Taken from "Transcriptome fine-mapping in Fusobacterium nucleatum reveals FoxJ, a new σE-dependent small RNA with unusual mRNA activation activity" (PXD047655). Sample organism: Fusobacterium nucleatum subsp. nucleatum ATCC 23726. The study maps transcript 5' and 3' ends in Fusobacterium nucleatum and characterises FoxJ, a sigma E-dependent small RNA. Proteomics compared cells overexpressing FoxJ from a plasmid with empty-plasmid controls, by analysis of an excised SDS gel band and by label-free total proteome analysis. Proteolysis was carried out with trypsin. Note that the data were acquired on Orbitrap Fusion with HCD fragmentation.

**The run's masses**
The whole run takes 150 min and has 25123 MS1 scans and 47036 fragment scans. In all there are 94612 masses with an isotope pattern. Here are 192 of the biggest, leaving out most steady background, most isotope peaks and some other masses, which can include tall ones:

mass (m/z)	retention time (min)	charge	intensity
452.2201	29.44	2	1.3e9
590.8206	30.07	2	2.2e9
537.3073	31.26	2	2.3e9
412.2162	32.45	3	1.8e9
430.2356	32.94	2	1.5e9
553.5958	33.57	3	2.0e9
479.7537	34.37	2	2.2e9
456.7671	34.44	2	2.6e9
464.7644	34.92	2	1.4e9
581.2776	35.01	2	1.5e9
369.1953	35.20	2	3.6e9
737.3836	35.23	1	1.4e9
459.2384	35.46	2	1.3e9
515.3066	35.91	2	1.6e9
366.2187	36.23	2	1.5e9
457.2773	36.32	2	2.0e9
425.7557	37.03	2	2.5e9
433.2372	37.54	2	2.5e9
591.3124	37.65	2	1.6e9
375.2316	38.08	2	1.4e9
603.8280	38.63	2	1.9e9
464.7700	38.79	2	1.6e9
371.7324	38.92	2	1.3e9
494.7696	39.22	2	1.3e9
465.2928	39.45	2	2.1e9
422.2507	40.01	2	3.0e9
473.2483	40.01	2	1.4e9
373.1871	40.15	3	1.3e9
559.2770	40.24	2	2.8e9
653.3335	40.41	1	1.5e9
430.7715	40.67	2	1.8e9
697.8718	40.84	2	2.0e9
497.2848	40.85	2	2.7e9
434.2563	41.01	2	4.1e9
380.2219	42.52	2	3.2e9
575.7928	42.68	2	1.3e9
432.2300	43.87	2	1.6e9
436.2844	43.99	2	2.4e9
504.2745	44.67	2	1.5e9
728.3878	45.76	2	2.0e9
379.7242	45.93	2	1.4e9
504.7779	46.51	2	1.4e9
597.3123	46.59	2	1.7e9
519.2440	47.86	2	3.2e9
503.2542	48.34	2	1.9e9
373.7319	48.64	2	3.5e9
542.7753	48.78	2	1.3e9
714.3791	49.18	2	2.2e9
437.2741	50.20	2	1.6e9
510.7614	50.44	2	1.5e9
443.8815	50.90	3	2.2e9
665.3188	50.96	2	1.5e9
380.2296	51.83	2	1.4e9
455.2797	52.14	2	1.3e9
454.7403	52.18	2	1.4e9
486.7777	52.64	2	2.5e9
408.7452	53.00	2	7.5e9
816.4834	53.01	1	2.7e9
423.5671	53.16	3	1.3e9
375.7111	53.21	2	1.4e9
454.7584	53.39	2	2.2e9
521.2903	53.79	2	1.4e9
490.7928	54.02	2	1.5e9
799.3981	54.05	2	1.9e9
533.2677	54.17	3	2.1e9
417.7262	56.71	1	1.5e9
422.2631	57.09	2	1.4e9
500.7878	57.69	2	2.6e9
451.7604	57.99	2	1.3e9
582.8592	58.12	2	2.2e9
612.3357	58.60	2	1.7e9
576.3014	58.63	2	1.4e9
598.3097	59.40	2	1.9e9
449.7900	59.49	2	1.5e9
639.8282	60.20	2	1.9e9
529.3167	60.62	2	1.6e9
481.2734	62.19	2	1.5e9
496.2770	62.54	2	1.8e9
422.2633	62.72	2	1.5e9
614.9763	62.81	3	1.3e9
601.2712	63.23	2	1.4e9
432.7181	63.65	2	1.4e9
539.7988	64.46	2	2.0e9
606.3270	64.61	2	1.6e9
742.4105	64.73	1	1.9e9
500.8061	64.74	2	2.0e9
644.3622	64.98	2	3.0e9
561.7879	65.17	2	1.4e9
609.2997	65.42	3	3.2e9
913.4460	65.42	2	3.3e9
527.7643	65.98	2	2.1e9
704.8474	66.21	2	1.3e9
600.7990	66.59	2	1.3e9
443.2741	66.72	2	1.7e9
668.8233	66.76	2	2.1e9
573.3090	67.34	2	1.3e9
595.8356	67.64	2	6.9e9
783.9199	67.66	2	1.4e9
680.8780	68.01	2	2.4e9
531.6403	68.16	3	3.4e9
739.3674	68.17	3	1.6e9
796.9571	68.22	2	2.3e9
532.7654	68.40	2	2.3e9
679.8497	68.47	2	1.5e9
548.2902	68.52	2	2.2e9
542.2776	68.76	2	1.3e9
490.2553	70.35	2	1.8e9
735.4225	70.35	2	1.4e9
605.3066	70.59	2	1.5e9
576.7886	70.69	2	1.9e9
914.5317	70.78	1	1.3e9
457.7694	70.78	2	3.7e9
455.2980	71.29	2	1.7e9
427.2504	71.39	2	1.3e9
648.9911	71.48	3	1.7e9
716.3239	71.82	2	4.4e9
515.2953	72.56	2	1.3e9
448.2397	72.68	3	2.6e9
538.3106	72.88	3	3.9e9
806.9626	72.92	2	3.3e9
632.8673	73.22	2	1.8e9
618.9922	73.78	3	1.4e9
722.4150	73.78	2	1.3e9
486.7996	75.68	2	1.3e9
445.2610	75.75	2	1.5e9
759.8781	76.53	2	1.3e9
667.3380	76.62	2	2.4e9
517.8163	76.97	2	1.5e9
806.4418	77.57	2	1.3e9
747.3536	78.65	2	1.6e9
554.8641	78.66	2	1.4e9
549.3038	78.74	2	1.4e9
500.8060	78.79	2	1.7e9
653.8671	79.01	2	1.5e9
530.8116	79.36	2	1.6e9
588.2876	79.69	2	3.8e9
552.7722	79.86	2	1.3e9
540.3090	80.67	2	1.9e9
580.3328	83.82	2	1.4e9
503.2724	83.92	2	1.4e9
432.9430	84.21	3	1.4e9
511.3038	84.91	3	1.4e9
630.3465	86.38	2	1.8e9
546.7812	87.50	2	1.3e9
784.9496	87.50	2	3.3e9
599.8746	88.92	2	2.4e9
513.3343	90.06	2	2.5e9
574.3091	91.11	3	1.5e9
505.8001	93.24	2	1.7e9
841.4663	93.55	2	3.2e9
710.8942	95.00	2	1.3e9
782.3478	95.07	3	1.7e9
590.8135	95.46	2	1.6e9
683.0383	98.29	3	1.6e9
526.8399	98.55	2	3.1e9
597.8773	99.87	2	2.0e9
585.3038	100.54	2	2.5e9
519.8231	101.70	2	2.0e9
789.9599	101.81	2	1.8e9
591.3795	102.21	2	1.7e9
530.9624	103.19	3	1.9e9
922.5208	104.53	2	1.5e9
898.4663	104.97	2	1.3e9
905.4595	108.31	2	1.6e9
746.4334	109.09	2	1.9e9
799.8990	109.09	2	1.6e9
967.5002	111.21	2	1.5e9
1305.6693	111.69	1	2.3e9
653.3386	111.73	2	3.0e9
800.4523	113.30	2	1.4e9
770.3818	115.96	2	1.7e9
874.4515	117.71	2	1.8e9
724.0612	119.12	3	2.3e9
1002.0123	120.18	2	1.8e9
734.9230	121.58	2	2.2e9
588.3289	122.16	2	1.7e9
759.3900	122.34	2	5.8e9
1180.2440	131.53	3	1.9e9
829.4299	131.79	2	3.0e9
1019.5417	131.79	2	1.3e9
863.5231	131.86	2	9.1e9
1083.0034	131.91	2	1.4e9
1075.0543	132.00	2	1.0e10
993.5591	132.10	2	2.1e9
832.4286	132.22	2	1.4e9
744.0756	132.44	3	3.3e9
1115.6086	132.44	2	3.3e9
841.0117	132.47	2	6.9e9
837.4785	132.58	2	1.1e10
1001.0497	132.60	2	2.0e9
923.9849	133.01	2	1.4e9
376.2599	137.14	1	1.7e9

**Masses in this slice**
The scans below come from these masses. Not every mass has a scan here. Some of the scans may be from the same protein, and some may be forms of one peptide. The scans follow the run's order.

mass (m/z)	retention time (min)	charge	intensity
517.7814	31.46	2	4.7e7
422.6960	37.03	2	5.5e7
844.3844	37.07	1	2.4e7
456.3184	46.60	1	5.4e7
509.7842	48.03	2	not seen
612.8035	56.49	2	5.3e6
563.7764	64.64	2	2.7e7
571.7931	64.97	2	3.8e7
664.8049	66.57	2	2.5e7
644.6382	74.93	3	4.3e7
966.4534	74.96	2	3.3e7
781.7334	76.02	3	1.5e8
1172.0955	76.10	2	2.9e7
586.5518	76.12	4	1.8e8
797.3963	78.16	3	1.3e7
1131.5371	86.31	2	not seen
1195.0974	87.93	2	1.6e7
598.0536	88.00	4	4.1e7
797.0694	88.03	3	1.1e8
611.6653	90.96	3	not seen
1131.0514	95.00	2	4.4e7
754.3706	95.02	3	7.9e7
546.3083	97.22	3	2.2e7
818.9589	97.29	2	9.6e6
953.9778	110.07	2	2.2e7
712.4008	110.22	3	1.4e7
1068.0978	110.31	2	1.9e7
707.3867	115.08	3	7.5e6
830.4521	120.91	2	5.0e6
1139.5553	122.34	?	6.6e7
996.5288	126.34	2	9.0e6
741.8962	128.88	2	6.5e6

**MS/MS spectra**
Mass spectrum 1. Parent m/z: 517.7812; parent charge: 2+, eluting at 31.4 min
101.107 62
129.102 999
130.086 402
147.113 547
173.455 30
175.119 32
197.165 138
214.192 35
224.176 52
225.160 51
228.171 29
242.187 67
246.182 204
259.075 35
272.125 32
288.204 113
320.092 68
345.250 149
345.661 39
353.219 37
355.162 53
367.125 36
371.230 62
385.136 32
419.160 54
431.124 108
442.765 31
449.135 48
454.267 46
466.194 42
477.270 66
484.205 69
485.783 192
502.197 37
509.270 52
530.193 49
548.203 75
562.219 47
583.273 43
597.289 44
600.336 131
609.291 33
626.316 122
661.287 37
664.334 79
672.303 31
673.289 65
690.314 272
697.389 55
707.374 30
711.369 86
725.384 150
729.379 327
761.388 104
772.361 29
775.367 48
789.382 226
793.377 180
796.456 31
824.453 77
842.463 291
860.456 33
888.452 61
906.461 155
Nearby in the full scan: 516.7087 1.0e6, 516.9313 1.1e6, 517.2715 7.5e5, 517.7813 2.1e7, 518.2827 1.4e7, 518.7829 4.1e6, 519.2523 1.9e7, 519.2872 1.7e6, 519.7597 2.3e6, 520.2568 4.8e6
Likeliest peptide: KLEM(ox)GDVVK
Confidence: very strong, 99%
Source protein: Peptidyl-prolyl cis-trans isomerase (HMPREF0397_1674, D5REN9)
Assigned peaks:
  147.113 y1
  246.182 y2
  345.250 y3
  664.334 y6
  793.377 y7
  906.461 y8
  242.187 b2
  371.230 b3
  690.314 b6
  345.661 b6^2
  789.382 b7
  888.452 b8
  129.102 y1-18
  130.086 y1-17
  228.171 y2-18
  600.336 y6-64
  729.379 y7-64
  775.367 y7-18
  842.463 y8-64
  224.176 b2-18
  225.160 b2-17
  353.219 b3-18
  454.267 b4-64
  626.316 b6-64
  672.303 b6-18
  673.289 b6-17
  725.384 b7-64
  772.361 b7-17
  824.453 b8-64
  101.107 a1
  214.192 a2
  761.388 a7
  860.456 a8
  485.783 parent-64^2
  509.270 parent-17^2
  272.125 int. GDV
  320.092 int. M(ox)GD
  419.160 int. M(ox)GDV
  449.135 int. EM(ox)GD

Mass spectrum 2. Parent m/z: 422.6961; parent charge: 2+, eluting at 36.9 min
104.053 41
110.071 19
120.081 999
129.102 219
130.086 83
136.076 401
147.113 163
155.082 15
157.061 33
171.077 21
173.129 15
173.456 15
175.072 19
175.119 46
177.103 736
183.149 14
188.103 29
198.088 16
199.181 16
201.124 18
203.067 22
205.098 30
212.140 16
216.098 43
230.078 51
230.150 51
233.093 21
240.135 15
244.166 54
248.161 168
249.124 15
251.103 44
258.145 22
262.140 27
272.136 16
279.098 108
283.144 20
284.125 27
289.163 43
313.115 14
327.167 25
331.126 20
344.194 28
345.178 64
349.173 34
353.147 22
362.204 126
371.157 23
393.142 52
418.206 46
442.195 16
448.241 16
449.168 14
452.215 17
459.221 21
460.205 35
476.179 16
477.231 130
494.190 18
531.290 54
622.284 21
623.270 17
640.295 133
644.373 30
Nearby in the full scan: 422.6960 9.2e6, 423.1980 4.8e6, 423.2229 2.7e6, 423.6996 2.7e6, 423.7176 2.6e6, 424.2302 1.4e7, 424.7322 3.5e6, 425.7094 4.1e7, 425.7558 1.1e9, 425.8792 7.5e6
Likeliest peptide: GFYDNTK
Confidence: strong, 90%
Source protein: Peptidyl-prolyl cis-trans isomerase (HMPREF0397_1674, D5REN9)
Assigned peaks:
  147.113 y1
  248.161 y2
  362.204 y3
  477.231 y4
  640.295 y5
  205.098 b2
  129.102 y1-18
  130.086 y1-17
  230.150 y2-18
  344.194 y3-18
  345.178 y3-17
  459.221 y4-18
  460.205 y4-17
  622.284 y5-18
  623.270 y5-17
  177.103 a2
  188.103 int. NT-28
  198.088 int. NT-18
  216.098 int. NT
  230.078 int. DN
  251.103 int. YD-28
  279.098 int. YD
  313.115 int. DNT-18
  331.126 int. DNT
  393.142 int. YDN
  494.190 int. YDNT
  120.081 imm F
  136.076 imm Y

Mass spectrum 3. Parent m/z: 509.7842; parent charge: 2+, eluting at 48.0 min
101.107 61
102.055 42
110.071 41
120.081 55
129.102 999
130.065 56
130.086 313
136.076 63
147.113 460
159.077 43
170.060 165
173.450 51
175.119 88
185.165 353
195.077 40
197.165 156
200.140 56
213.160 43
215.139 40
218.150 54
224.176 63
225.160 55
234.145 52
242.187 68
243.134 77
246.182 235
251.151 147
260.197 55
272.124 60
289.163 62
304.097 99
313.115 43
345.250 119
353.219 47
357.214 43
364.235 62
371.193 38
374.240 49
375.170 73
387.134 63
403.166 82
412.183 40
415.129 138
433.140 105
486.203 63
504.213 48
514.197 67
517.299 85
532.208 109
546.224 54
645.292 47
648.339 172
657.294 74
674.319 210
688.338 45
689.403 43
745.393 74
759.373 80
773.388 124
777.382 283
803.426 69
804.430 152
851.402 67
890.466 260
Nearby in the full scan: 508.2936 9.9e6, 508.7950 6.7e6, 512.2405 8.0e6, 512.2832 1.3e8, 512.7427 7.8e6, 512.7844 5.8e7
Relative to scan 1, this peptide measures about 15.99 Da lighter. Shared peaks include scan 1's b2, y1, y2 and y3. Shifted by that mass: that scan's b6 to 674.319, b7 to 773.388, y6 to 648.339, y7 to 777.382, y8 to 890.466.
Likeliest peptide: KLEMGDVVK
Confidence: very strong, 99%
Source protein: Peptidyl-prolyl cis-trans isomerase (HMPREF0397_1674, D5REN9)
Assigned peaks:
  147.113 y1
  246.182 y2
  345.250 y3
  517.299 y5
  648.339 y6
  777.382 y7
  890.466 y8
  242.187 b2
  674.319 b6
  773.388 b7
  129.102 y1-18
  130.086 y1-17
  759.373 y7-18
  224.176 b2-18
  225.160 b2-17
  353.219 b3-18
  657.294 b6-17
  101.107 a1
  745.393 a7
  272.124 int. GDV
  304.097 int. MGD
  371.193 int. GDVV
  403.166 int. MGDV
  433.140 int. EMGD
  102.055 imm E

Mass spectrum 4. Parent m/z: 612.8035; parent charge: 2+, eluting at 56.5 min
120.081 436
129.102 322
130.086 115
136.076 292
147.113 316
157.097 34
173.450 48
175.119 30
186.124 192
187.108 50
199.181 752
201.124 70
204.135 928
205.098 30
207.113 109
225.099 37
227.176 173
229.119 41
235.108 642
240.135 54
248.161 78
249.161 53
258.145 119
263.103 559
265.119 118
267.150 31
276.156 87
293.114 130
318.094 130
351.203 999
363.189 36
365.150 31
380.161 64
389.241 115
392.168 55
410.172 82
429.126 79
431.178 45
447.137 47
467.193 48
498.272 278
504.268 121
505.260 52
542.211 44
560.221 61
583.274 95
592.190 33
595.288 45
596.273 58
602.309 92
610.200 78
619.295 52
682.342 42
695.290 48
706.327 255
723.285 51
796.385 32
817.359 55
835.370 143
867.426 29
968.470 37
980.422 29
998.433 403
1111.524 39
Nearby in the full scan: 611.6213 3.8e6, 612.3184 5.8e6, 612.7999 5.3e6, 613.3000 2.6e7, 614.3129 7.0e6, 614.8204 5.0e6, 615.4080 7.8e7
Likeliest peptide: IIYESDDLEK
Confidence: very strong, 99%
Source protein: Ribosomal protein L11 methyltransferase (prmA, Q8R6G7)
Assigned peaks:
  147.113 y1
  276.156 y2
  389.241 y3
  504.268 y4
  619.295 y5
  706.327 y6
  835.370 y7
  998.433 y8
  1111.524 y9
  227.176 b2
  129.102 y1-18
  130.086 y1-17
  258.145 y2-18
  817.359 y7-18
  980.422 y8-18
  199.181 a2
  318.094 int. SDD
  431.178 int. SDDL
  447.137 int. ESDD
  136.076 imm Y

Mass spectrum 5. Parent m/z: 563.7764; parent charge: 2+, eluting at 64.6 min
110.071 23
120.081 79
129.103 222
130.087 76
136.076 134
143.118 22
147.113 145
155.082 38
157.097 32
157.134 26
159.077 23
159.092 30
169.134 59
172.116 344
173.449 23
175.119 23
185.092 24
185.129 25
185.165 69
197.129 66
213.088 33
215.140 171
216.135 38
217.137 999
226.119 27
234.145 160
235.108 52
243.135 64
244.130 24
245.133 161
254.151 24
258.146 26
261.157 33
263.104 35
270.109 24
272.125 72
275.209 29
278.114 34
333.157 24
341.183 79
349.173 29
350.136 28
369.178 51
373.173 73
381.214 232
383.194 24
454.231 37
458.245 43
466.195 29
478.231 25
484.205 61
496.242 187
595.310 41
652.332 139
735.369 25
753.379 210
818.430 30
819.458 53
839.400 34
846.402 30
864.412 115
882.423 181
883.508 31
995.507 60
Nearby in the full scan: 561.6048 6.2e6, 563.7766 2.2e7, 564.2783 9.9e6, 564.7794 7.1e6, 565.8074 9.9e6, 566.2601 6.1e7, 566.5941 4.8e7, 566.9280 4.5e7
Likeliest peptide: MLETGVDFSK
Confidence: very strong, 99%
Source protein: Heptosyltransferase (HMPREF0397_0069, D5RA34)
Assigned peaks:
  147.113 y1
  234.145 y2
  381.214 y3
  496.242 y4
  595.310 y5
  652.332 y6
  753.379 y7
  882.423 y8
  995.507 y9
  245.133 b2
  129.103 y1-18
  130.087 y1-17
  216.135 y2-18
  478.231 y4-18
  735.369 y7-18
  864.412 y8-18
  217.137 a2
  157.097 int. GV
  159.077 int. TG
  215.140 int. LE-28
  235.108 int. FS
  243.135 int. LE
  258.146 int. TGV
  263.104 int. DF
  272.125 int. GVD
  350.136 int. DFS
  373.173 int. TGVD
  120.081 imm F

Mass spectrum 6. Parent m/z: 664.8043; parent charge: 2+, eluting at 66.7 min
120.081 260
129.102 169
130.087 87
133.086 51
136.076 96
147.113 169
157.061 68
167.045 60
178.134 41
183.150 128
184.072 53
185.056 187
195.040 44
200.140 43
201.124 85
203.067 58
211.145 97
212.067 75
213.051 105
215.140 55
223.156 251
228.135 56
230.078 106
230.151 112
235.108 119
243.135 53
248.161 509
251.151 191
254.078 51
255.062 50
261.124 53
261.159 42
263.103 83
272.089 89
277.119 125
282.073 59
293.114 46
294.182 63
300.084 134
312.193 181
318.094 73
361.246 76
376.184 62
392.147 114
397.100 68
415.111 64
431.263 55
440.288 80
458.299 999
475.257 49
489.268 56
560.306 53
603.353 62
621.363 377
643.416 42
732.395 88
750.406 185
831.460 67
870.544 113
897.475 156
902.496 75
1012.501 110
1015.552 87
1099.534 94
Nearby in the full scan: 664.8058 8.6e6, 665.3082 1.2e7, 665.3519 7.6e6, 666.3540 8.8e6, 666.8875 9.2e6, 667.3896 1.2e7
Likeliest peptide: DDSNFEYPITK
Confidence: very strong, 98%
Source protein: a variant or close relative of Peptidyl-prolyl cis-trans isomerase (HMPREF0397_1674, D5REN9)
Assigned peaks:
  147.113 y1
  248.161 y2
  361.246 y3
  458.299 y4
  621.363 y5
  750.406 y6
  897.475 y7
  318.094 b3
  129.102 y1-18
  130.087 y1-17
  230.151 y2-18
  440.288 y4-18
  603.353 y5-18
  732.395 y6-18
  213.051 b2-18
  300.084 b3-18
  415.111 b4-17
  203.067 a2
  183.150 int. PI-28
  211.145 int. PI
  215.140 int. IT
  261.124 int. YP
  277.119 int. FE
  293.114 int. EY
  294.182 int. PIT-18
  312.193 int. PIT
  475.257 int. YPIT
  120.081 imm F
  136.076 imm Y

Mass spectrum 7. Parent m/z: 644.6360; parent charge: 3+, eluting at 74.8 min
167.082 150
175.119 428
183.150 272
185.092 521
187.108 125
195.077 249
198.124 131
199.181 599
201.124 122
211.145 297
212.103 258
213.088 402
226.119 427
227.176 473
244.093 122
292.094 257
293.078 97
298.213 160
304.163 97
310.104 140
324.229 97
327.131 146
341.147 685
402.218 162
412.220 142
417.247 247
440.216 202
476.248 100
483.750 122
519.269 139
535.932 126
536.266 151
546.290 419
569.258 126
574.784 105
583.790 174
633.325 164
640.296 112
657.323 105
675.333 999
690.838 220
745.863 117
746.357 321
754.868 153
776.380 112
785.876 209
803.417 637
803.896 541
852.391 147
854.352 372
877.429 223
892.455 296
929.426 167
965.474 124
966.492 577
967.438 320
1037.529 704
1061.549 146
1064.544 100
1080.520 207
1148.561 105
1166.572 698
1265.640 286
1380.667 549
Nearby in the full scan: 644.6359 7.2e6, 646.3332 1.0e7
Likeliest peptide: DPNPQDVEAYKEELER
Confidence: very strong, 99%
Source protein: Peptidyl-prolyl cis-trans isomerase (HMPREF0397_1674, D5REN9)
Assigned peaks:
  175.119 y1
  304.163 y2
  417.247 y3
  546.290 y4
  675.333 y5
  402.218 y6^2
  966.492 y7
  483.750 y7^2
  1037.529 y8
  519.269 y8^2
  1166.572 y9
  583.790 y9^2
  1265.640 y10
  633.325 y10^2
  1380.667 y11
  690.838 y11^2
  754.868 y12^2
  535.932 y13^3
  213.088 b2
  327.131 b3
  657.323 y5-18
  1148.561 y9-18
  574.784 y9-18^2
  745.863 y12-18^2
  746.357 y12-17^2
  195.077 b2-18
  310.104 b3-17
  185.092 a2
  198.124 int. PQ-28
  212.103 int. PN
  226.119 int. PQ
  244.093 int. QD
  341.147 int. PQD
  440.216 int. PQDV
  569.258 int. PQDVE
  640.296 int. PQDVEA
  536.266 y13^3 iso1

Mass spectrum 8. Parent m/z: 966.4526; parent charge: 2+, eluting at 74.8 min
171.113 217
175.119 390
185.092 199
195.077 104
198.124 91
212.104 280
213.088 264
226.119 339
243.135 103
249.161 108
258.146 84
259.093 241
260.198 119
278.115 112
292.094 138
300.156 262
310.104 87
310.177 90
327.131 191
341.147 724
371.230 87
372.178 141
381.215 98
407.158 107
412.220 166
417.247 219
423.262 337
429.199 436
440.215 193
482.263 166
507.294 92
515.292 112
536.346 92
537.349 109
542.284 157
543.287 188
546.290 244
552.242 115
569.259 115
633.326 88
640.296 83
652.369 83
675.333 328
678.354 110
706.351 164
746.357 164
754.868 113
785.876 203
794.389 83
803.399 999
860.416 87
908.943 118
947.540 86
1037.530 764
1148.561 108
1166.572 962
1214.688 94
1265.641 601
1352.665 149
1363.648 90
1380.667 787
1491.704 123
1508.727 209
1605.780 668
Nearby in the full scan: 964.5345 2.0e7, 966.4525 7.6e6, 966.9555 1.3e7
Same neutral mass as scan 7, in a different charge state and at about the same time. The peaks in common include scan 7's y4, y5, y8, y9, y10, y10^2, y11 and y12^2.
Likeliest peptide: DPNPQDVEAYKEELER
Confidence: very strong, 99%
Source protein: Peptidyl-prolyl cis-trans isomerase (HMPREF0397_1674, D5REN9)
Assigned peaks:
  175.119 y1
  417.247 y3
  546.290 y4
  675.333 y5
  1037.530 y8
  1166.572 y9
  1265.641 y10
  633.326 y10^2
  1380.667 y11
  1508.727 y12
  754.868 y12^2
  1605.780 y13
  803.399 y13^2
  860.416 y14^2
  908.943 y15^2
  213.088 b2
  327.131 b3
  552.242 b5
  1148.561 y9-18
  1363.648 y11-17
  1491.704 y12-17
  746.357 y12-17^2
  794.389 y13-18^2
  195.077 b2-18
  310.104 b3-17
  407.158 b4-17
  185.092 a2
  198.124 int. PQ-28
  212.104 int. PN
  226.119 int. PQ
  243.135 int. EL
  258.146 int. KE
  259.093 int. EE
  300.156 int. VEA
  341.147 int. PQD
  372.178 int. EEL
  440.215 int. PQDV
  569.259 int. PQDVE
  640.296 int. PQDVEA

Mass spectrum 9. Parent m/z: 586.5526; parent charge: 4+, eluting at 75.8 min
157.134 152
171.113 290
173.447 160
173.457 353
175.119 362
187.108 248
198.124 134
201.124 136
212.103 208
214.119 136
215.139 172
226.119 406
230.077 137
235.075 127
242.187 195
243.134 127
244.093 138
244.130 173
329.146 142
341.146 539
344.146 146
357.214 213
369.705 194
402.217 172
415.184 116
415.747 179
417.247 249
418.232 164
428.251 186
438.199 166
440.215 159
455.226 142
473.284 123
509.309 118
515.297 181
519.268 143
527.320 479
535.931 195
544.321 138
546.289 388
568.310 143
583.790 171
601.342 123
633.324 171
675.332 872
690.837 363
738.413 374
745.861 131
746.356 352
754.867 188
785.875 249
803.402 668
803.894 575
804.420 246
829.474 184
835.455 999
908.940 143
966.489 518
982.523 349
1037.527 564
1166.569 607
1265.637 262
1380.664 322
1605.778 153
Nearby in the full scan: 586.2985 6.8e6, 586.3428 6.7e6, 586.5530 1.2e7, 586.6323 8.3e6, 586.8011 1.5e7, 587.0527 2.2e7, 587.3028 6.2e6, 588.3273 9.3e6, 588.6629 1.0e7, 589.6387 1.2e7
Against scan 8, this peptide measures about 411.29 Da heavier. Recurring here: that scan's y8, y9, y10, y10^2, y11, y12^2, y13 and y15^2. Shifted by that mass: that scan's b3 to 738.413 (b7 here).
Likeliest peptide: VAIKDPNPQDVEAYKEELER
Confidence: very strong, 99%
Source protein: Peptidyl-prolyl cis-trans isomerase (HMPREF0397_1674, D5REN9)
Assigned peaks:
  175.119 y1
  417.247 y3
  546.289 y4
  675.332 y5
  402.217 y6^2
  966.489 y7
  1037.527 y8
  519.268 y8^2
  1166.569 y9
  583.790 y9^2
  1265.637 y10
  633.324 y10^2
  1380.664 y11
  690.837 y11^2
  754.867 y12^2
  1605.778 y13
  535.931 y13^3
  908.940 y15^2
  171.113 b2
  527.320 b5
  738.413 b7
  745.861 y12-18^2
  746.356 y12-17^2
  509.309 b5-18
  198.124 int. PQ-28
  212.103 int. PN
  215.139 int. EL-28
  226.119 int. PQ
  242.187 int. IK
  243.134 int. EL
  244.093 int. QD
  244.130 int. KD
  341.146 int. PQD
  344.146 int. DVE
  357.214 int. IKD
  415.184 int. DVEA
  428.251 int. AIKD
  440.215 int. PQDV
  455.226 int. KDPN

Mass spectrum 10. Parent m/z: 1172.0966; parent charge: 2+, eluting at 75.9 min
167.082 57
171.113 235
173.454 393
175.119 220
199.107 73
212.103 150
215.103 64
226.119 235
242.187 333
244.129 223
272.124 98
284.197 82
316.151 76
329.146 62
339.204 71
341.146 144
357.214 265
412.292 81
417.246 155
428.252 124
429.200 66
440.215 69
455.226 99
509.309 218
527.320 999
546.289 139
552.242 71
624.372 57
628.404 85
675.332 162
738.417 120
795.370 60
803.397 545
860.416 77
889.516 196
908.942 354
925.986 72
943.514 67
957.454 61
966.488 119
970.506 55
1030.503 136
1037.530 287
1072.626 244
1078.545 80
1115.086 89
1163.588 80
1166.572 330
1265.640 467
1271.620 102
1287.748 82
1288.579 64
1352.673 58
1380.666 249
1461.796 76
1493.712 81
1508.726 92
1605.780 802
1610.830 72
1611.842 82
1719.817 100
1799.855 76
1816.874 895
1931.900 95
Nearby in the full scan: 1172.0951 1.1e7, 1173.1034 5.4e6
The same neutral mass as scan 9, at another charge and at about the same time. Shared peaks include that scan's y5, y7, y8, y9, y10, y11, y13 and y15^2.
Likeliest peptide: VAIKDPNPQDVEAYKEELER
Confidence: very strong, 99%
Source protein: Peptidyl-prolyl cis-trans isomerase (HMPREF0397_1674, D5REN9)
Assigned peaks:
  175.119 y1
  417.246 y3
  546.289 y4
  675.332 y5
  966.488 y7
  1037.530 y8
  1166.572 y9
  1265.640 y10
  1380.666 y11
  1508.726 y12
  1605.780 y13
  803.397 y13^2
  1719.817 y14
  860.416 y14^2
  1816.874 y15
  908.942 y15^2
  1931.900 y16
  1030.503 y17^2
  171.113 b2
  284.197 b3
  412.292 b4
  527.320 b5
  624.372 b6
  738.417 b7
  1078.545 b10
  1799.855 y15-17
  957.454 y16-18^2
  509.309 b5-18
  1163.588 parent-17^2
  212.103 int. PN
  215.103 int. DV
  226.119 int. PQ
  242.187 int. IK
  244.129 int. KD
  341.146 int. PQD
  357.214 int. IKD
  428.252 int. AIKD
  440.215 int. PQDV
  455.226 int. KDPN
  552.242 int. PNPQD

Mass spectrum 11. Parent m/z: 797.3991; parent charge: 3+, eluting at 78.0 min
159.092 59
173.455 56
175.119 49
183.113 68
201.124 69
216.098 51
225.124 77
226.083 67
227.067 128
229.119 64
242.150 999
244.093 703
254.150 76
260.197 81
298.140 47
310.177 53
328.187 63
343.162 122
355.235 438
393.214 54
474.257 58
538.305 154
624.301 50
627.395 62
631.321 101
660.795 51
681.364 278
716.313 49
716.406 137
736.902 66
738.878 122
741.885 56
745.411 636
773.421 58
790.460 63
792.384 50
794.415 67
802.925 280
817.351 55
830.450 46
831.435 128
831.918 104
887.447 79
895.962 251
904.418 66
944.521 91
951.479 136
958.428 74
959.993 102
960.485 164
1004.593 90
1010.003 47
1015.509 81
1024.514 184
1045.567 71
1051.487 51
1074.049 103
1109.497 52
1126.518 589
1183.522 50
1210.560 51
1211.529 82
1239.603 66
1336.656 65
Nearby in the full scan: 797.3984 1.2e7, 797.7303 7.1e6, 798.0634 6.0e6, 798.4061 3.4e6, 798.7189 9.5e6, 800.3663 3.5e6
Likeliest peptide: DQVEQWN(deam)SVLDREYPNLRK
Confidence: very strong, 99%
Source protein: Peptidyl-prolyl cis-trans isomerase (HMPREF0397_1674, D5REN9)
Assigned peaks:
  627.395 y5
  790.460 y6
  538.305 y8^2
  745.411 y12^2
  802.925 y13^2
  895.962 y14^2
  959.993 y15^2
  1024.514 y16^2
  1074.049 y17^2
  244.093 b2
  343.162 b3
  736.902 y12-17^2
  794.415 y13-17^2
  887.447 y14-17^2
  951.479 y15-17^2
  1015.509 y16-18^2
  226.083 b2-18
  227.067 b2-17
  1183.522 b10-17
  216.098 a2
  201.124 int. VE-28
  229.119 int. VE
  328.187 int. VLD
  159.092 imm W

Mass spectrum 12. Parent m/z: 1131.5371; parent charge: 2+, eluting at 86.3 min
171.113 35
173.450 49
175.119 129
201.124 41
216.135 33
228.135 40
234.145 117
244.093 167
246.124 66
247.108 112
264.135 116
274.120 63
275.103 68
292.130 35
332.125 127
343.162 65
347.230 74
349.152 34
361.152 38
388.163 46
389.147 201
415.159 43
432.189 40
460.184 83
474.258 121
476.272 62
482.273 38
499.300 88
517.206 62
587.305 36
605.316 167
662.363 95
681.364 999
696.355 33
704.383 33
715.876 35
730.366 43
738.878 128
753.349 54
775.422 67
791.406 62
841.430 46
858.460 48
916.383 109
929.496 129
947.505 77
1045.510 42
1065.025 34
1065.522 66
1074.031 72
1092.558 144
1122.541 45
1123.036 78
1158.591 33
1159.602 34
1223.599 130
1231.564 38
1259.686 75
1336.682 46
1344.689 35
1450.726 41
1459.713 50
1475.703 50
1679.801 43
Relative to scan 11, the neutral mass is about 128.12 Da lighter. The peaks in common include that scan's b2 and b3. Shifted by that mass, divided by the ion's charge: scan 11's y12^2 to 681.364 (y11^2 here), y13^2 to 738.878 (y12^2 here).
Likeliest peptide: DQVEQWN(deam)SVLDREYPNLR
Confidence: very strong, 99%
Source protein: Peptidyl-prolyl cis-trans isomerase (HMPREF0397_1674, D5REN9)
Assigned peaks:
  175.119 y1
  499.300 y4
  662.363 y5
  791.406 y6
  947.505 y7
  681.364 y11^2
  738.878 y12^2
  1074.031 y17^2
  244.093 b2
  343.162 b3
  482.273 y4-17
  929.496 y7-18
  1045.510 y8-17
  1158.591 y9-17
  1344.689 y11-17
  1459.713 y12-17
  730.366 y12-17^2
  1065.025 y17-18^2
  1065.522 y17-17^2
  1122.541 parent-18^2
  1123.036 parent-17^2
  228.135 int. QV
  389.147 int. WN(deam)S
  517.206 int. QWN(deam)S
  1159.602 y9-17 iso1

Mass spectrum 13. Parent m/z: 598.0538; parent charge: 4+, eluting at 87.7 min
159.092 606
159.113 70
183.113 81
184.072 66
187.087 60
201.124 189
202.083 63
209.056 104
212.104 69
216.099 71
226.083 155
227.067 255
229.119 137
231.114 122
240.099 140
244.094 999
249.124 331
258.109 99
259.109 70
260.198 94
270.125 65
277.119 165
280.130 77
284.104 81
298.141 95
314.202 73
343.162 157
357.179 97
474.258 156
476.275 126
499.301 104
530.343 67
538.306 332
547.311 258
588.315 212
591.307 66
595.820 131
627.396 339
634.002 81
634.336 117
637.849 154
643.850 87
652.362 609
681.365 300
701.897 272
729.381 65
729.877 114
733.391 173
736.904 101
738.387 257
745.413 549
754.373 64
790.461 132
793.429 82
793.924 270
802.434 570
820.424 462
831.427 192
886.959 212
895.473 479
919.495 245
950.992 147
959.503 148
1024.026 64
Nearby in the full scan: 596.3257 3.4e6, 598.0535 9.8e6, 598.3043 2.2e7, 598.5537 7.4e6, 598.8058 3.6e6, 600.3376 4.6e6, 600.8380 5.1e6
Relative to scan 11, the neutral mass is about 0.99 Da lighter. Shared peaks include that scan's b2, b3, y5, y6, y8^2 and y12^2. Moved by the same mass, divided by the ion's charge: scan 11's y13^2 to 802.434, y14^2 to 895.473, y15^2 to 959.503, y16^2 to 1024.026.
Likeliest peptide: DQVEQWNSVLDREYPNLRK
Confidence: very strong, 99%
Source protein: Peptidyl-prolyl cis-trans isomerase (HMPREF0397_1674, D5REN9)
Assigned peaks:
  530.343 y4
  627.396 y5
  314.202 y5^2
  790.461 y6
  919.495 y7
  538.306 y8^2
  595.820 y9^2
  652.362 y10^2
  701.897 y11^2
  745.413 y12^2
  802.434 y13^2
  895.473 y14^2
  959.503 y15^2
  1024.026 y16^2
  244.094 b2
  343.162 b3
  643.850 y10-17^2
  736.904 y12-17^2
  793.429 y13-18^2
  793.924 y13-17^2
  886.959 y14-17^2
  950.992 y15-17^2
  226.083 b2-18
  227.067 b2-17
  216.099 a2
  184.072 int. NS-18
  201.124 int. VE-28
  202.083 int. NS
  212.104 int. PN
  229.119 int. VE
  240.099 int. EQ-18
  258.109 int. EQ
  357.179 int. QVE
  159.092 imm W

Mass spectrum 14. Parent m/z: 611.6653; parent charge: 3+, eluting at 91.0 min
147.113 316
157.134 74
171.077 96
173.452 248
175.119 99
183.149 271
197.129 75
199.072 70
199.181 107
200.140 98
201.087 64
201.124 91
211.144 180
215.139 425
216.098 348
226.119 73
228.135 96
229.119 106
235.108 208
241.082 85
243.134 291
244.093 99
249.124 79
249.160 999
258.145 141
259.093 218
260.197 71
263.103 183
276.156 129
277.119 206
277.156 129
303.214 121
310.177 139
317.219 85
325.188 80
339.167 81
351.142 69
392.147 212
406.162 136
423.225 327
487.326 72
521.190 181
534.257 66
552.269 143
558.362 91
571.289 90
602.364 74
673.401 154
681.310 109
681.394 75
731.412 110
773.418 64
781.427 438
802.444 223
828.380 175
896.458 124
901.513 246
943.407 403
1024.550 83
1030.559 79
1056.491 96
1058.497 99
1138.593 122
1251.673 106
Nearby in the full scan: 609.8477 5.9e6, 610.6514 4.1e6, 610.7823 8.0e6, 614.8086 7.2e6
Likeliest peptide: IEEPILNKDPLNFYK
Confidence: very strong, 99%
Source protein: Ribosomal protein L11 methyltransferase (prmA, Q8R6G7)
Assigned peaks:
  147.113 y1
  310.177 y2
  571.289 y4
  781.427 y6
  896.458 y7
  1024.550 y8
  1138.593 y9
  1251.673 y10
  731.412 y12^2
  243.134 b2
  215.139 a2
  325.188 int. PLN
  681.394 int. PILNKD

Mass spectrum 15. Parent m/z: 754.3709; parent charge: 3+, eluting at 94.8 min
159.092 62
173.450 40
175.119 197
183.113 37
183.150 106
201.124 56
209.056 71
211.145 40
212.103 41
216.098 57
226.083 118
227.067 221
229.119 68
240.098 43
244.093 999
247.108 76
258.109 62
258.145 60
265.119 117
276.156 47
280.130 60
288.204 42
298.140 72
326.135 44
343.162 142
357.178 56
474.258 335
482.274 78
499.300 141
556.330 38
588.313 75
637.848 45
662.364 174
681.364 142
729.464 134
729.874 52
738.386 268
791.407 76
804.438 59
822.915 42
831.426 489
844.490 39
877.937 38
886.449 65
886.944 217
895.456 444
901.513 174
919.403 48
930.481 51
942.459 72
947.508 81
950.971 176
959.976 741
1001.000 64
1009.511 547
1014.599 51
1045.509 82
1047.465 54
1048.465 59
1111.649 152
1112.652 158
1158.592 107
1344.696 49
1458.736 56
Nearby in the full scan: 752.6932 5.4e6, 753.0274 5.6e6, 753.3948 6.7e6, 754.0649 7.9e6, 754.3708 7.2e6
Relative to scan 12, the neutral mass is about 0.97 Da lighter. The peaks in common include scan 12's b2, b3, y1, y4, y5, y6, y7 and y11^2. Moved by the same mass, divided by the ion's charge: scan 12's y12^2 to 738.386.
Likeliest peptide: DQVEQWNSVLDREYPNLR
Confidence: very strong, 99%
Source protein: Peptidyl-prolyl cis-trans isomerase (HMPREF0397_1674, D5REN9)
Assigned peaks:
  175.119 y1
  288.204 y2
  499.300 y4
  662.364 y5
  791.407 y6
  947.508 y7
  474.258 y7^2
  588.313 y9^2
  637.848 y10^2
  681.364 y11^2
  738.386 y12^2
  831.426 y13^2
  895.456 y14^2
  959.976 y15^2
  1009.511 y16^2
  244.093 b2
  343.162 b3
  482.274 y4-17
  930.481 y7-17
  1045.509 y8-17
  1158.592 y9-17
  1344.696 y11-17
  1458.736 y12-17
  729.874 y12-17^2
  822.915 y13-17^2
  886.449 y14-18^2
  886.944 y14-17^2
  950.971 y15-18^2
  1001.000 y16-17^2
  226.083 b2-18
  227.067 b2-17
  326.135 b3-17
  216.098 a2
  201.124 int. VE-28
  212.103 int. PN
  229.119 int. VE
  240.098 int. EQ-18
  258.109 int. EQ
  357.178 int. QVE
  159.092 imm W

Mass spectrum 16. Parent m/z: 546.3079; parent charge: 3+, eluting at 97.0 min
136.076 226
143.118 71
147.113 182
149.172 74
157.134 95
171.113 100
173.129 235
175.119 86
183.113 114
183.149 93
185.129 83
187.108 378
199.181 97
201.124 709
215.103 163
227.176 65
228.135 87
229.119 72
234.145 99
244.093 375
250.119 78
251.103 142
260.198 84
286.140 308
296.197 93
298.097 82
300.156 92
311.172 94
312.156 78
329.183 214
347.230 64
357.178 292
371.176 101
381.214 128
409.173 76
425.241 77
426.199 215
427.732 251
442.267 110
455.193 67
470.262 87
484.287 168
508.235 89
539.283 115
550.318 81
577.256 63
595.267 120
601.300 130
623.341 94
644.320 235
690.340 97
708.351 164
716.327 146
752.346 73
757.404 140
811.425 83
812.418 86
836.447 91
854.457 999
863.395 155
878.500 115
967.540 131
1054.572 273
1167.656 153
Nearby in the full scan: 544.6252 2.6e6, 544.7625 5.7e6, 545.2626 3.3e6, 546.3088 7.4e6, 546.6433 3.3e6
Likeliest peptide: IGDAILSLPLC(cam)HSLK
Confidence: very strong, 99%
Source protein: Heptosyltransferase (HMPREF0397_0069, D5RA34)
Assigned peaks:
  147.113 y1
  260.198 y2
  347.230 y3
  484.287 y4
  644.320 y5
  757.404 y6
  854.457 y7
  427.732 y7^2
  967.540 y8
  1054.572 y9
  1167.656 y10
  171.113 b2
  286.140 b3
  357.178 b4
  470.262 b5
  836.447 y7-18
  143.118 a2
  329.183 a4
  442.267 a5
  244.093 int. GDA
  300.156 int. DAI
  371.176 int. PLC(cam)
  508.235 int. PLC(cam)H
  595.267 int. PLC(cam)HS
  708.351 int. PLC(cam)HSL

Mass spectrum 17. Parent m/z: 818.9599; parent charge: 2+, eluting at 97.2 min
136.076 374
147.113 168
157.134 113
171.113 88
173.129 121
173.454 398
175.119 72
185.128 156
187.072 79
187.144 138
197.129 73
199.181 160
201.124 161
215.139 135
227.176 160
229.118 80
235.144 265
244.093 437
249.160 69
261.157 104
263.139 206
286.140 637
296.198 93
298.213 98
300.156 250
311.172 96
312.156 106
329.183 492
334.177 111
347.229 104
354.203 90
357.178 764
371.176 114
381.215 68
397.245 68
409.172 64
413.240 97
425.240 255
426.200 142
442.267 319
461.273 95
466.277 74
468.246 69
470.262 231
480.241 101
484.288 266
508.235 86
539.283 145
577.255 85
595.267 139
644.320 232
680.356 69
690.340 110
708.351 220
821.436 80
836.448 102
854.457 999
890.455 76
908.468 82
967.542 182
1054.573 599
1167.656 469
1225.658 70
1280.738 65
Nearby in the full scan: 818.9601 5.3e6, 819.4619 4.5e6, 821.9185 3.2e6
Same neutral mass as scan 16, at another charge and at about the same time. Recurring here: that scan's y1, y3, y4, y5, y7, y8, y9 and y10.
Likeliest peptide: IGDAILSLPLC(cam)HSLK
Confidence: very strong, 99%
Source protein: Heptosyltransferase (HMPREF0397_0069, D5RA34)
Assigned peaks:
  147.113 y1
  347.229 y3
  484.288 y4
  644.320 y5
  854.457 y7
  967.542 y8
  1054.573 y9
  1167.656 y10
  1280.738 y11
  171.113 b2
  286.140 b3
  357.178 b4
  470.262 b5
  466.277 y4-18
  836.448 y7-18
  680.356 b13-18^2
  329.183 a4
  442.267 a5
  157.134 int. AI-28
  173.129 int. LS-28
  185.128 int. AI
  187.072 int. DA
  199.181 int. IL-28
  201.124 int. LS
  227.176 int. IL
  244.093 int. GDA
  298.213 int. AIL
  300.156 int. DAI
  371.176 int. PLC(cam)
  413.240 int. DAIL
  508.235 int. PLC(cam)H
  595.267 int. PLC(cam)HS
  708.351 int. PLC(cam)HSL

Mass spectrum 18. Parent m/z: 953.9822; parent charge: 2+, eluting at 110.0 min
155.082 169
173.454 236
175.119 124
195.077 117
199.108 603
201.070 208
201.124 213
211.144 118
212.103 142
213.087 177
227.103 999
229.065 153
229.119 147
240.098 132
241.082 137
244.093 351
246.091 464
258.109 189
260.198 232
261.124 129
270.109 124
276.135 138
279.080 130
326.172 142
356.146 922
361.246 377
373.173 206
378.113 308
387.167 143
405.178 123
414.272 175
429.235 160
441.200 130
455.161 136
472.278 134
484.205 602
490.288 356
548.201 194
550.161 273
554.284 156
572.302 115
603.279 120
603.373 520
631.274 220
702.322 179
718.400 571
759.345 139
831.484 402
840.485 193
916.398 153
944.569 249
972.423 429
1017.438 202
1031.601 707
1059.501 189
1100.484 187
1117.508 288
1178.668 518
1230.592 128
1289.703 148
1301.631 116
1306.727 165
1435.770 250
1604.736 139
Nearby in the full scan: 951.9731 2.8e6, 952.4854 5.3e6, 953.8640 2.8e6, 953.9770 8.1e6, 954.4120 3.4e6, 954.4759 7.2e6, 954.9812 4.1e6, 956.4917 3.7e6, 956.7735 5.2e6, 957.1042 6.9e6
Likeliest peptide: MNPEEQFSLIDIETIK
Confidence: very strong, 99%
Source protein: Heptosyltransferase (HMPREF0397_0069, D5RA34)
Assigned peaks:
  260.198 y2
  361.246 y3
  490.288 y4
  603.373 y5
  718.400 y6
  831.484 y7
  944.569 y8
  1031.601 y9
  1178.668 y10
  1306.727 y11
  1435.770 y12
  246.091 b2
  472.278 y4-18
  1289.703 y11-17
  229.065 b2-17
  455.161 b4-17
  356.146 int. PEE
  387.167 int. EQF-18
  405.178 int. EQF
  429.235 int. SLID
  484.205 int. PEEQ
  631.274 int. PEEQF

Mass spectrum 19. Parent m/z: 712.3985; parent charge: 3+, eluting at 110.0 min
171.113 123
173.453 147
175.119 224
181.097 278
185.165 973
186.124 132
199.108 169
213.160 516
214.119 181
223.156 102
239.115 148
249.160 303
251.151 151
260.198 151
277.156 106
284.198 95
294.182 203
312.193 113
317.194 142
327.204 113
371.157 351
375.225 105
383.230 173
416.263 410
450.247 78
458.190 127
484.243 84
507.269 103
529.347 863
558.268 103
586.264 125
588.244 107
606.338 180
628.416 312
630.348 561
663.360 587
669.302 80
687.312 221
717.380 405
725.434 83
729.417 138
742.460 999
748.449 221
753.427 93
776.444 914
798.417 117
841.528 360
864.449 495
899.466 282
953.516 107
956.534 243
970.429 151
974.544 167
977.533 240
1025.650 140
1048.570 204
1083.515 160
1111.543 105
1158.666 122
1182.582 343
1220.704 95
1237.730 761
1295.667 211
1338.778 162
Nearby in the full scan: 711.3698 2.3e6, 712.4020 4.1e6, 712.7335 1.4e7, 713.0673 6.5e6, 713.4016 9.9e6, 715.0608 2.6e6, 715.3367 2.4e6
Likeliest peptide: HLAQGVGIPTLAIFSPSADLK
Confidence: very strong, 99%
Source protein: Heptosyltransferase (HMPREF0397_0069, D5RA34)
Assigned peaks:
  260.198 y2
  375.225 y3
  630.348 y6
  717.380 y7
  864.449 y8
  977.533 y9
  1048.570 y10
  251.151 b2
  450.247 b4
  507.269 b5
  606.338 b6
  663.360 b7
  776.444 b8
  974.544 b10
  1158.666 b12
  753.427 b15^2
  956.534 b10-18
  223.156 a2
  748.449 a8
  214.119 int. GVG
  294.182 int. IPT-18
  312.193 int. IPT
  327.204 int. GVGI
  371.157 int. PSAD
  383.230 int. PTLA
  484.243 int. PSADL
Likely co-fragmented peptide: VIVDYAHTPDALVNVIVAAR/3 at m/z 712.73, with y1 175.119, b2 213.160, y3 317.194, y4 416.263, y5 529.347, y6 628.416, y7 742.460, b7 798.417, y8 841.528, b8 899.466, y10 1025.650, b10 1111.543, b11 1182.582, y12 1237.730, b12 1295.667, y13 1338.778

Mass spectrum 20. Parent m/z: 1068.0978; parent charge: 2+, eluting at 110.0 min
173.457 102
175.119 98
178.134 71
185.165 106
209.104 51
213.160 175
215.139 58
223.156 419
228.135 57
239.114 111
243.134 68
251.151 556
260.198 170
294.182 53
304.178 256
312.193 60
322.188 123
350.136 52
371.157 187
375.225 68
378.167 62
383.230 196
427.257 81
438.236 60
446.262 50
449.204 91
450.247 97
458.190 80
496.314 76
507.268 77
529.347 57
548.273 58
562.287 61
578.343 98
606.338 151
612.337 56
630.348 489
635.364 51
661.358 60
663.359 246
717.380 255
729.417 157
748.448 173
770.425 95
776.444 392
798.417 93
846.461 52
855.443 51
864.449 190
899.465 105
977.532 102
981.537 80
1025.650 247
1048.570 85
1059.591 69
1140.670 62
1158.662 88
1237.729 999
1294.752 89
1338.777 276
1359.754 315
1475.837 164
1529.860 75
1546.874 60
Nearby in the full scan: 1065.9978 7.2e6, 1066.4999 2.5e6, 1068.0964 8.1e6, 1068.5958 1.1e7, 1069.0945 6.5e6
Same neutral mass as scan 19, in a different charge state and at about the same time. Shared peaks include that scan's b12, y2, y3, y6, y7, y8, y9 and y10.
Likeliest peptide: HLAQGVGIPTLAIFSPSADLK
Confidence: very strong, 99%
Source protein: Heptosyltransferase (HMPREF0397_0069, D5RA34)
Assigned peaks:
  260.198 y2
  375.225 y3
  446.262 y4
  630.348 y6
  717.380 y7
  864.449 y8
  977.532 y9
  1048.570 y10
  1359.754 y13
  1529.860 y15
  251.151 b2
  322.188 b3
  450.247 b4
  507.268 b5
  606.338 b6
  663.359 b7
  776.444 b8
  1158.662 b12
  612.337 y6-18
  304.178 b3-18
  223.156 a2
  578.343 a6
  635.364 a7
  748.448 a8
  1059.591 parent-17^2
  215.139 int. TL
  294.182 int. IPT-18
  312.193 int. IPT
  371.157 int. PSAD
  383.230 int. PTLA
  496.314 int. PTLAI
Likely co-fragmented peptide: VIVDYAHTPDALVNVIVAAR/2 at m/z 1068.60, with y1 175.119, b2 213.160, b4 427.257, y5 529.347, b6 661.358, b7 798.417, b8 899.465, y10 1025.650, y11 1140.670, y12 1237.729, y13 1338.777, y14 1475.837, y15 1546.874

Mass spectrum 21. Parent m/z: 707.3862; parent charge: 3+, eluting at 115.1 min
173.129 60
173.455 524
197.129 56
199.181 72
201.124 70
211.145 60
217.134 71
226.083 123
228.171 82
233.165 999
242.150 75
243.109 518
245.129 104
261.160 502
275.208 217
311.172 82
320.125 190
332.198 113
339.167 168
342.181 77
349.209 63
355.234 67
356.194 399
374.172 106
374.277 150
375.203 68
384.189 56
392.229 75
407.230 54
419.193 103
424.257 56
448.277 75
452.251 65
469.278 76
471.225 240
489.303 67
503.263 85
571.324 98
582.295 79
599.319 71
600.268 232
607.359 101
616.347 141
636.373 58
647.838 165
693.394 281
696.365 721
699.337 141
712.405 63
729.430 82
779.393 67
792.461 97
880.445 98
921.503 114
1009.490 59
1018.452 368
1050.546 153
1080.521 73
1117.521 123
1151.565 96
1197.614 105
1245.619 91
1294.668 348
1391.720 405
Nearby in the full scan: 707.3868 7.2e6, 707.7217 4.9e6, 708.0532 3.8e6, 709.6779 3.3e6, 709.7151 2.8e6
Likeliest peptide: FLNQLLPPFEEVGFDVKK
Confidence: very strong, 99%
Source protein: Heptosyltransferase (HMPREF0397_0069, D5RA34)
Assigned peaks:
  275.208 y2
  374.277 y3
  489.303 y4
  636.373 y5
  693.394 y6
  792.461 y7
  921.503 y8
  1050.546 y9
  1197.614 y10
  1294.668 y11
  647.838 y11^2
  1391.720 y12
  696.365 y12^2
  261.160 b2
  375.203 b3
  503.263 b4
  616.347 b5
  729.430 b6
  452.251 y8-18^2
  712.405 b6-17
  233.165 a2
  211.145 int. LP
  217.134 int. PF-28
  228.171 int. VK
  242.150 int. QL
  243.109 int. NQ
  245.129 int. PF
  320.125 int. GFD
  342.181 int. PPF
  355.234 int. QLL
  356.194 int. LNQ
  374.172 int. PFE
  419.193 int. VGFD
  469.278 int. LNQL
  471.225 int. PPFE
  600.268 int. PPFEE
  699.337 int. PPFEEV
Likely co-fragmented peptide: LFAAETAMEVTTK/2 at m/z 706.36, with b3 332.198, y3 349.209, y4 448.277, y7 779.393, y8 880.445, y9 1009.490, y10 1080.521, y11 1151.565

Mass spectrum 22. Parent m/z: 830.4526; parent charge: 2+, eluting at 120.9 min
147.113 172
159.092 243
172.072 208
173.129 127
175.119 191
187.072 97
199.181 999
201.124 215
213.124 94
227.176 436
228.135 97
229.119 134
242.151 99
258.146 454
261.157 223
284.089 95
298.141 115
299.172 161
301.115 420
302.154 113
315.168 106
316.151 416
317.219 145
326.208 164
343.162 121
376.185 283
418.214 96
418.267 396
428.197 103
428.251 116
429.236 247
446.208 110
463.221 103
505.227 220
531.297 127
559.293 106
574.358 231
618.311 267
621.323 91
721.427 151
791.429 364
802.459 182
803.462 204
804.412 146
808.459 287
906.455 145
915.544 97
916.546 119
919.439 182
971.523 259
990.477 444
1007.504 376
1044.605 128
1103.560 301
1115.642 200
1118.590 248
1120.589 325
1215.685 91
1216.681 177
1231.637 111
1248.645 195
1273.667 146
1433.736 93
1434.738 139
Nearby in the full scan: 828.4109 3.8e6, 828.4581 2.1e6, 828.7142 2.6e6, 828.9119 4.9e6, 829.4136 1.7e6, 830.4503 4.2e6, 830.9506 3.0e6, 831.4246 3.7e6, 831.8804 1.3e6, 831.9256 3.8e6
Likeliest peptide: IISDIFYSFGVTGLK
Confidence: very strong, 99%
Source protein: Ribosomal protein L11 methyltransferase (prmA, Q8R6G7)
Assigned peaks:
  147.113 y1
  317.219 y3
  418.267 y4
  574.358 y6
  721.427 y7
  808.459 y8
  971.523 y9
  1118.590 y10
  1433.736 y13
  227.176 b2
  429.236 b4
  791.429 y8-17
  199.181 a2
  258.146 int. GVT
  298.141 int. ISD-18
  315.168 int. GVTG
  316.151 int. ISD
  463.221 int. SDIF
  1434.738 y13 iso1
Likely co-fragmented peptide: NGEIQLTDGILAMMR/2 at m/z 831.43, with b2 172.072, y1 175.119, b3 301.115, y5 621.323, y8 906.455, y9 1007.504, y10 1120.589, y11 1248.645

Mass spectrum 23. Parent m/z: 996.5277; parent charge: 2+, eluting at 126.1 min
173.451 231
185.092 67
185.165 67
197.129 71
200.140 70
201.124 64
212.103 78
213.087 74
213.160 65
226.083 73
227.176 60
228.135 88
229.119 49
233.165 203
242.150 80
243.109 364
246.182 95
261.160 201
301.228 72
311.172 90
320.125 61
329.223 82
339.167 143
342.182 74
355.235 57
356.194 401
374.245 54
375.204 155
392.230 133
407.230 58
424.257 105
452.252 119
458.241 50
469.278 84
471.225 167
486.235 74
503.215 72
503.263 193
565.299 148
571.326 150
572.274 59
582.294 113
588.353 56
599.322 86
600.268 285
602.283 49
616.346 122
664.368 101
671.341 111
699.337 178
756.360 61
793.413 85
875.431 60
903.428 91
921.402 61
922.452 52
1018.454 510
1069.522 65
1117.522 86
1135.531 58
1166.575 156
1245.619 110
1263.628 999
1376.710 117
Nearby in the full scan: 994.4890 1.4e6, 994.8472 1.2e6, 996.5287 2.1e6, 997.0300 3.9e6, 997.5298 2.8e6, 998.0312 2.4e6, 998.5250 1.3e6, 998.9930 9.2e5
Compared with scan 21, this peptide measures about 128.10 Da lighter. The peaks in common include that scan's b2, b3, b4 and b5. Moved by the same mass: that scan's y3 to 246.182 (y2 here), y6 to 565.299 (y5 here), y7 to 664.368 (y6 here), y8 to 793.413 (y7 here), y9 to 922.452 (y8 here).
Likeliest peptide: FLNQLLPPFEEVGFDVK
Confidence: very strong, 99%
Source protein: Heptosyltransferase (HMPREF0397_0069, D5RA34)
Assigned peaks:
  246.182 y2
  565.299 y5
  664.368 y6
  793.413 y7
  922.452 y8
  1069.522 y9
  1166.575 y10
  1263.628 y11
  1376.710 y12
  261.160 b2
  375.204 b3
  503.263 b4
  616.346 b5
  1245.619 y11-18
  486.235 b4-17
  599.322 b5-17
  233.165 a2
  588.353 a5
  320.125 int. GFD
  342.182 int. PPF
  355.235 int. QLL
  356.194 int. LNQ
  469.278 int. LNQL
  471.225 int. PPFE
  503.215 int. PFEE
  600.268 int. PPFEE
  602.283 int. PFEEV
  699.337 int. PPFEEV

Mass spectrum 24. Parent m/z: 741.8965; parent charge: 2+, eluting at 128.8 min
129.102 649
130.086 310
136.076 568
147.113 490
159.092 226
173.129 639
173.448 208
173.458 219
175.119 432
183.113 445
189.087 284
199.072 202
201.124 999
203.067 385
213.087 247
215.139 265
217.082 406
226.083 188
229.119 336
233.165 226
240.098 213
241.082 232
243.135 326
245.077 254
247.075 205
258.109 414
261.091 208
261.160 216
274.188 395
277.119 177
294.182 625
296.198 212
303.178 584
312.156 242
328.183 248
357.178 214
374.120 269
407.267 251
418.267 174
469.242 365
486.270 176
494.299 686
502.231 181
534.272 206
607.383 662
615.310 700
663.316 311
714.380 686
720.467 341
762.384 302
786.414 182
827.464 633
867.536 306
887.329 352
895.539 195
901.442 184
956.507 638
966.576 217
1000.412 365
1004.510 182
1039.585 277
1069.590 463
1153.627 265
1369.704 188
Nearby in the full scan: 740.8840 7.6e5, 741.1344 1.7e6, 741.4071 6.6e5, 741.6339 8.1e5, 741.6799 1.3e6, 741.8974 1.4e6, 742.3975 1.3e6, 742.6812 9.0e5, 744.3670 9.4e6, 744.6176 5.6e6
Likeliest peptide: ISENGDFILSLFK
Confidence: very strong, 99%
Source protein: Peptidyl-prolyl cis-trans isomerase (HMPREF0397_1674, D5REN9)
Assigned peaks:
  147.113 y1
  294.182 y2
  407.267 y3
  494.299 y4
  607.383 y5
  720.467 y6
  867.536 y7
  1039.585 y9
  1153.627 y10
  1369.704 y12
  201.124 b2
  129.102 y1-18
  130.086 y1-17
  183.113 b2-18
  312.156 b3-18
  173.129 a2

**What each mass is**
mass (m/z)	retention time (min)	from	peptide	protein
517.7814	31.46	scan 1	KLEM(ox)GDVVK	Peptidyl-prolyl cis-trans isomerase (D5REN9)
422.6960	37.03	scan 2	GFYDNTK	Peptidyl-prolyl cis-trans isomerase (D5REN9)
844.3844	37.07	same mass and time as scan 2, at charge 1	GFYDNTK	Peptidyl-prolyl cis-trans isomerase (D5REN9)
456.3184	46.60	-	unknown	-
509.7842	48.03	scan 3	KLEMGDVVK	Peptidyl-prolyl cis-trans isomerase (D5REN9)
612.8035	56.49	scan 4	IIYESDDLEK	prmA
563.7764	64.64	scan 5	MLETGVDFSK	Heptosyltransferase (D5RA34)
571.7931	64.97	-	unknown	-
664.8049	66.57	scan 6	DDSNFEYPITK	a variant or close relative of Peptidyl-prolyl cis-trans isomerase (D5REN9)
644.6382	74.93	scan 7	DPNPQDVEAYKEELER	Peptidyl-prolyl cis-trans isomerase (D5REN9)
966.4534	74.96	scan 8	DPNPQDVEAYKEELER	Peptidyl-prolyl cis-trans isomerase (D5REN9)
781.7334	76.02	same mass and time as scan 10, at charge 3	VAIKDPNPQDVEAYKEELER	Peptidyl-prolyl cis-trans isomerase (D5REN9)
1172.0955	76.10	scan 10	VAIKDPNPQDVEAYKEELER	Peptidyl-prolyl cis-trans isomerase (D5REN9)
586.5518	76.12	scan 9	VAIKDPNPQDVEAYKEELER	Peptidyl-prolyl cis-trans isomerase (D5REN9)
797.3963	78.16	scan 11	DQVEQWN(deam)SVLDREYPNLRK	Peptidyl-prolyl cis-trans isomerase (D5REN9)
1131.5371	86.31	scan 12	DQVEQWN(deam)SVLDREYPNLR	Peptidyl-prolyl cis-trans isomerase (D5REN9)
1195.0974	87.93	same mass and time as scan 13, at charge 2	DQVEQWNSVLDREYPNLRK	Peptidyl-prolyl cis-trans isomerase (D5REN9)
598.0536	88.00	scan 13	DQVEQWNSVLDREYPNLRK	Peptidyl-prolyl cis-trans isomerase (D5REN9)
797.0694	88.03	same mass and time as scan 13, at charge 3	DQVEQWNSVLDREYPNLRK	Peptidyl-prolyl cis-trans isomerase (D5REN9)
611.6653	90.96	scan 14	IEEPILNKDPLNFYK	prmA
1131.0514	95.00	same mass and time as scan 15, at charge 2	DQVEQWNSVLDREYPNLR	Peptidyl-prolyl cis-trans isomerase (D5REN9)
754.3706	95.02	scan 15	DQVEQWNSVLDREYPNLR	Peptidyl-prolyl cis-trans isomerase (D5REN9)
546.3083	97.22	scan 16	IGDAILSLPLC(cam)HSLK	Heptosyltransferase (D5RA34)
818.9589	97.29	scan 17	IGDAILSLPLC(cam)HSLK	Heptosyltransferase (D5RA34)
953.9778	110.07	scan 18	MNPEEQFSLIDIETIK	Heptosyltransferase (D5RA34)
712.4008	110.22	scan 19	HLAQGVGIPTLAIFSPSADLK	Heptosyltransferase (D5RA34)
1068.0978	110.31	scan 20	HLAQGVGIPTLAIFSPSADLK	Heptosyltransferase (D5RA34)
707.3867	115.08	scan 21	FLNQLLPPFEEVGFDVKK	Heptosyltransferase (D5RA34)
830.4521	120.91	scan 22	IISDIFYSFGVTGLK	prmA
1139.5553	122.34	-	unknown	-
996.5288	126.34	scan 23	FLNQLLPPFEEVGFDVK	Heptosyltransferase (D5RA34)
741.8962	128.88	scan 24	ISENGDFILSLFK	Peptidyl-prolyl cis-trans isomerase (D5REN9)

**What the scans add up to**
- Scans 1, 2, 3, 6, 7, 8, 9, 10, 11, 12, 13, 15 and 24: 8 peptides of Peptidyl-prolyl cis-trans isomerase (HMPREF0397_1674, D5REN9) or of its close relatives.
- Scans 4, 14 and 22: 3 peptides of Ribosomal protein L11 methyltransferase (prmA, Q8R6G7). These scans cover residues 10-19 and 23-52 of its 312 residues.
- Scans 5, 16, 17, 18, 19, 20, 21 and 23: 6 peptides of Heptosyltransferase (HMPREF0397_0069, D5RA34). These scans cover residues 18-32, 140-157, 177-186, 278-298 and 330-345 of its 358 residues.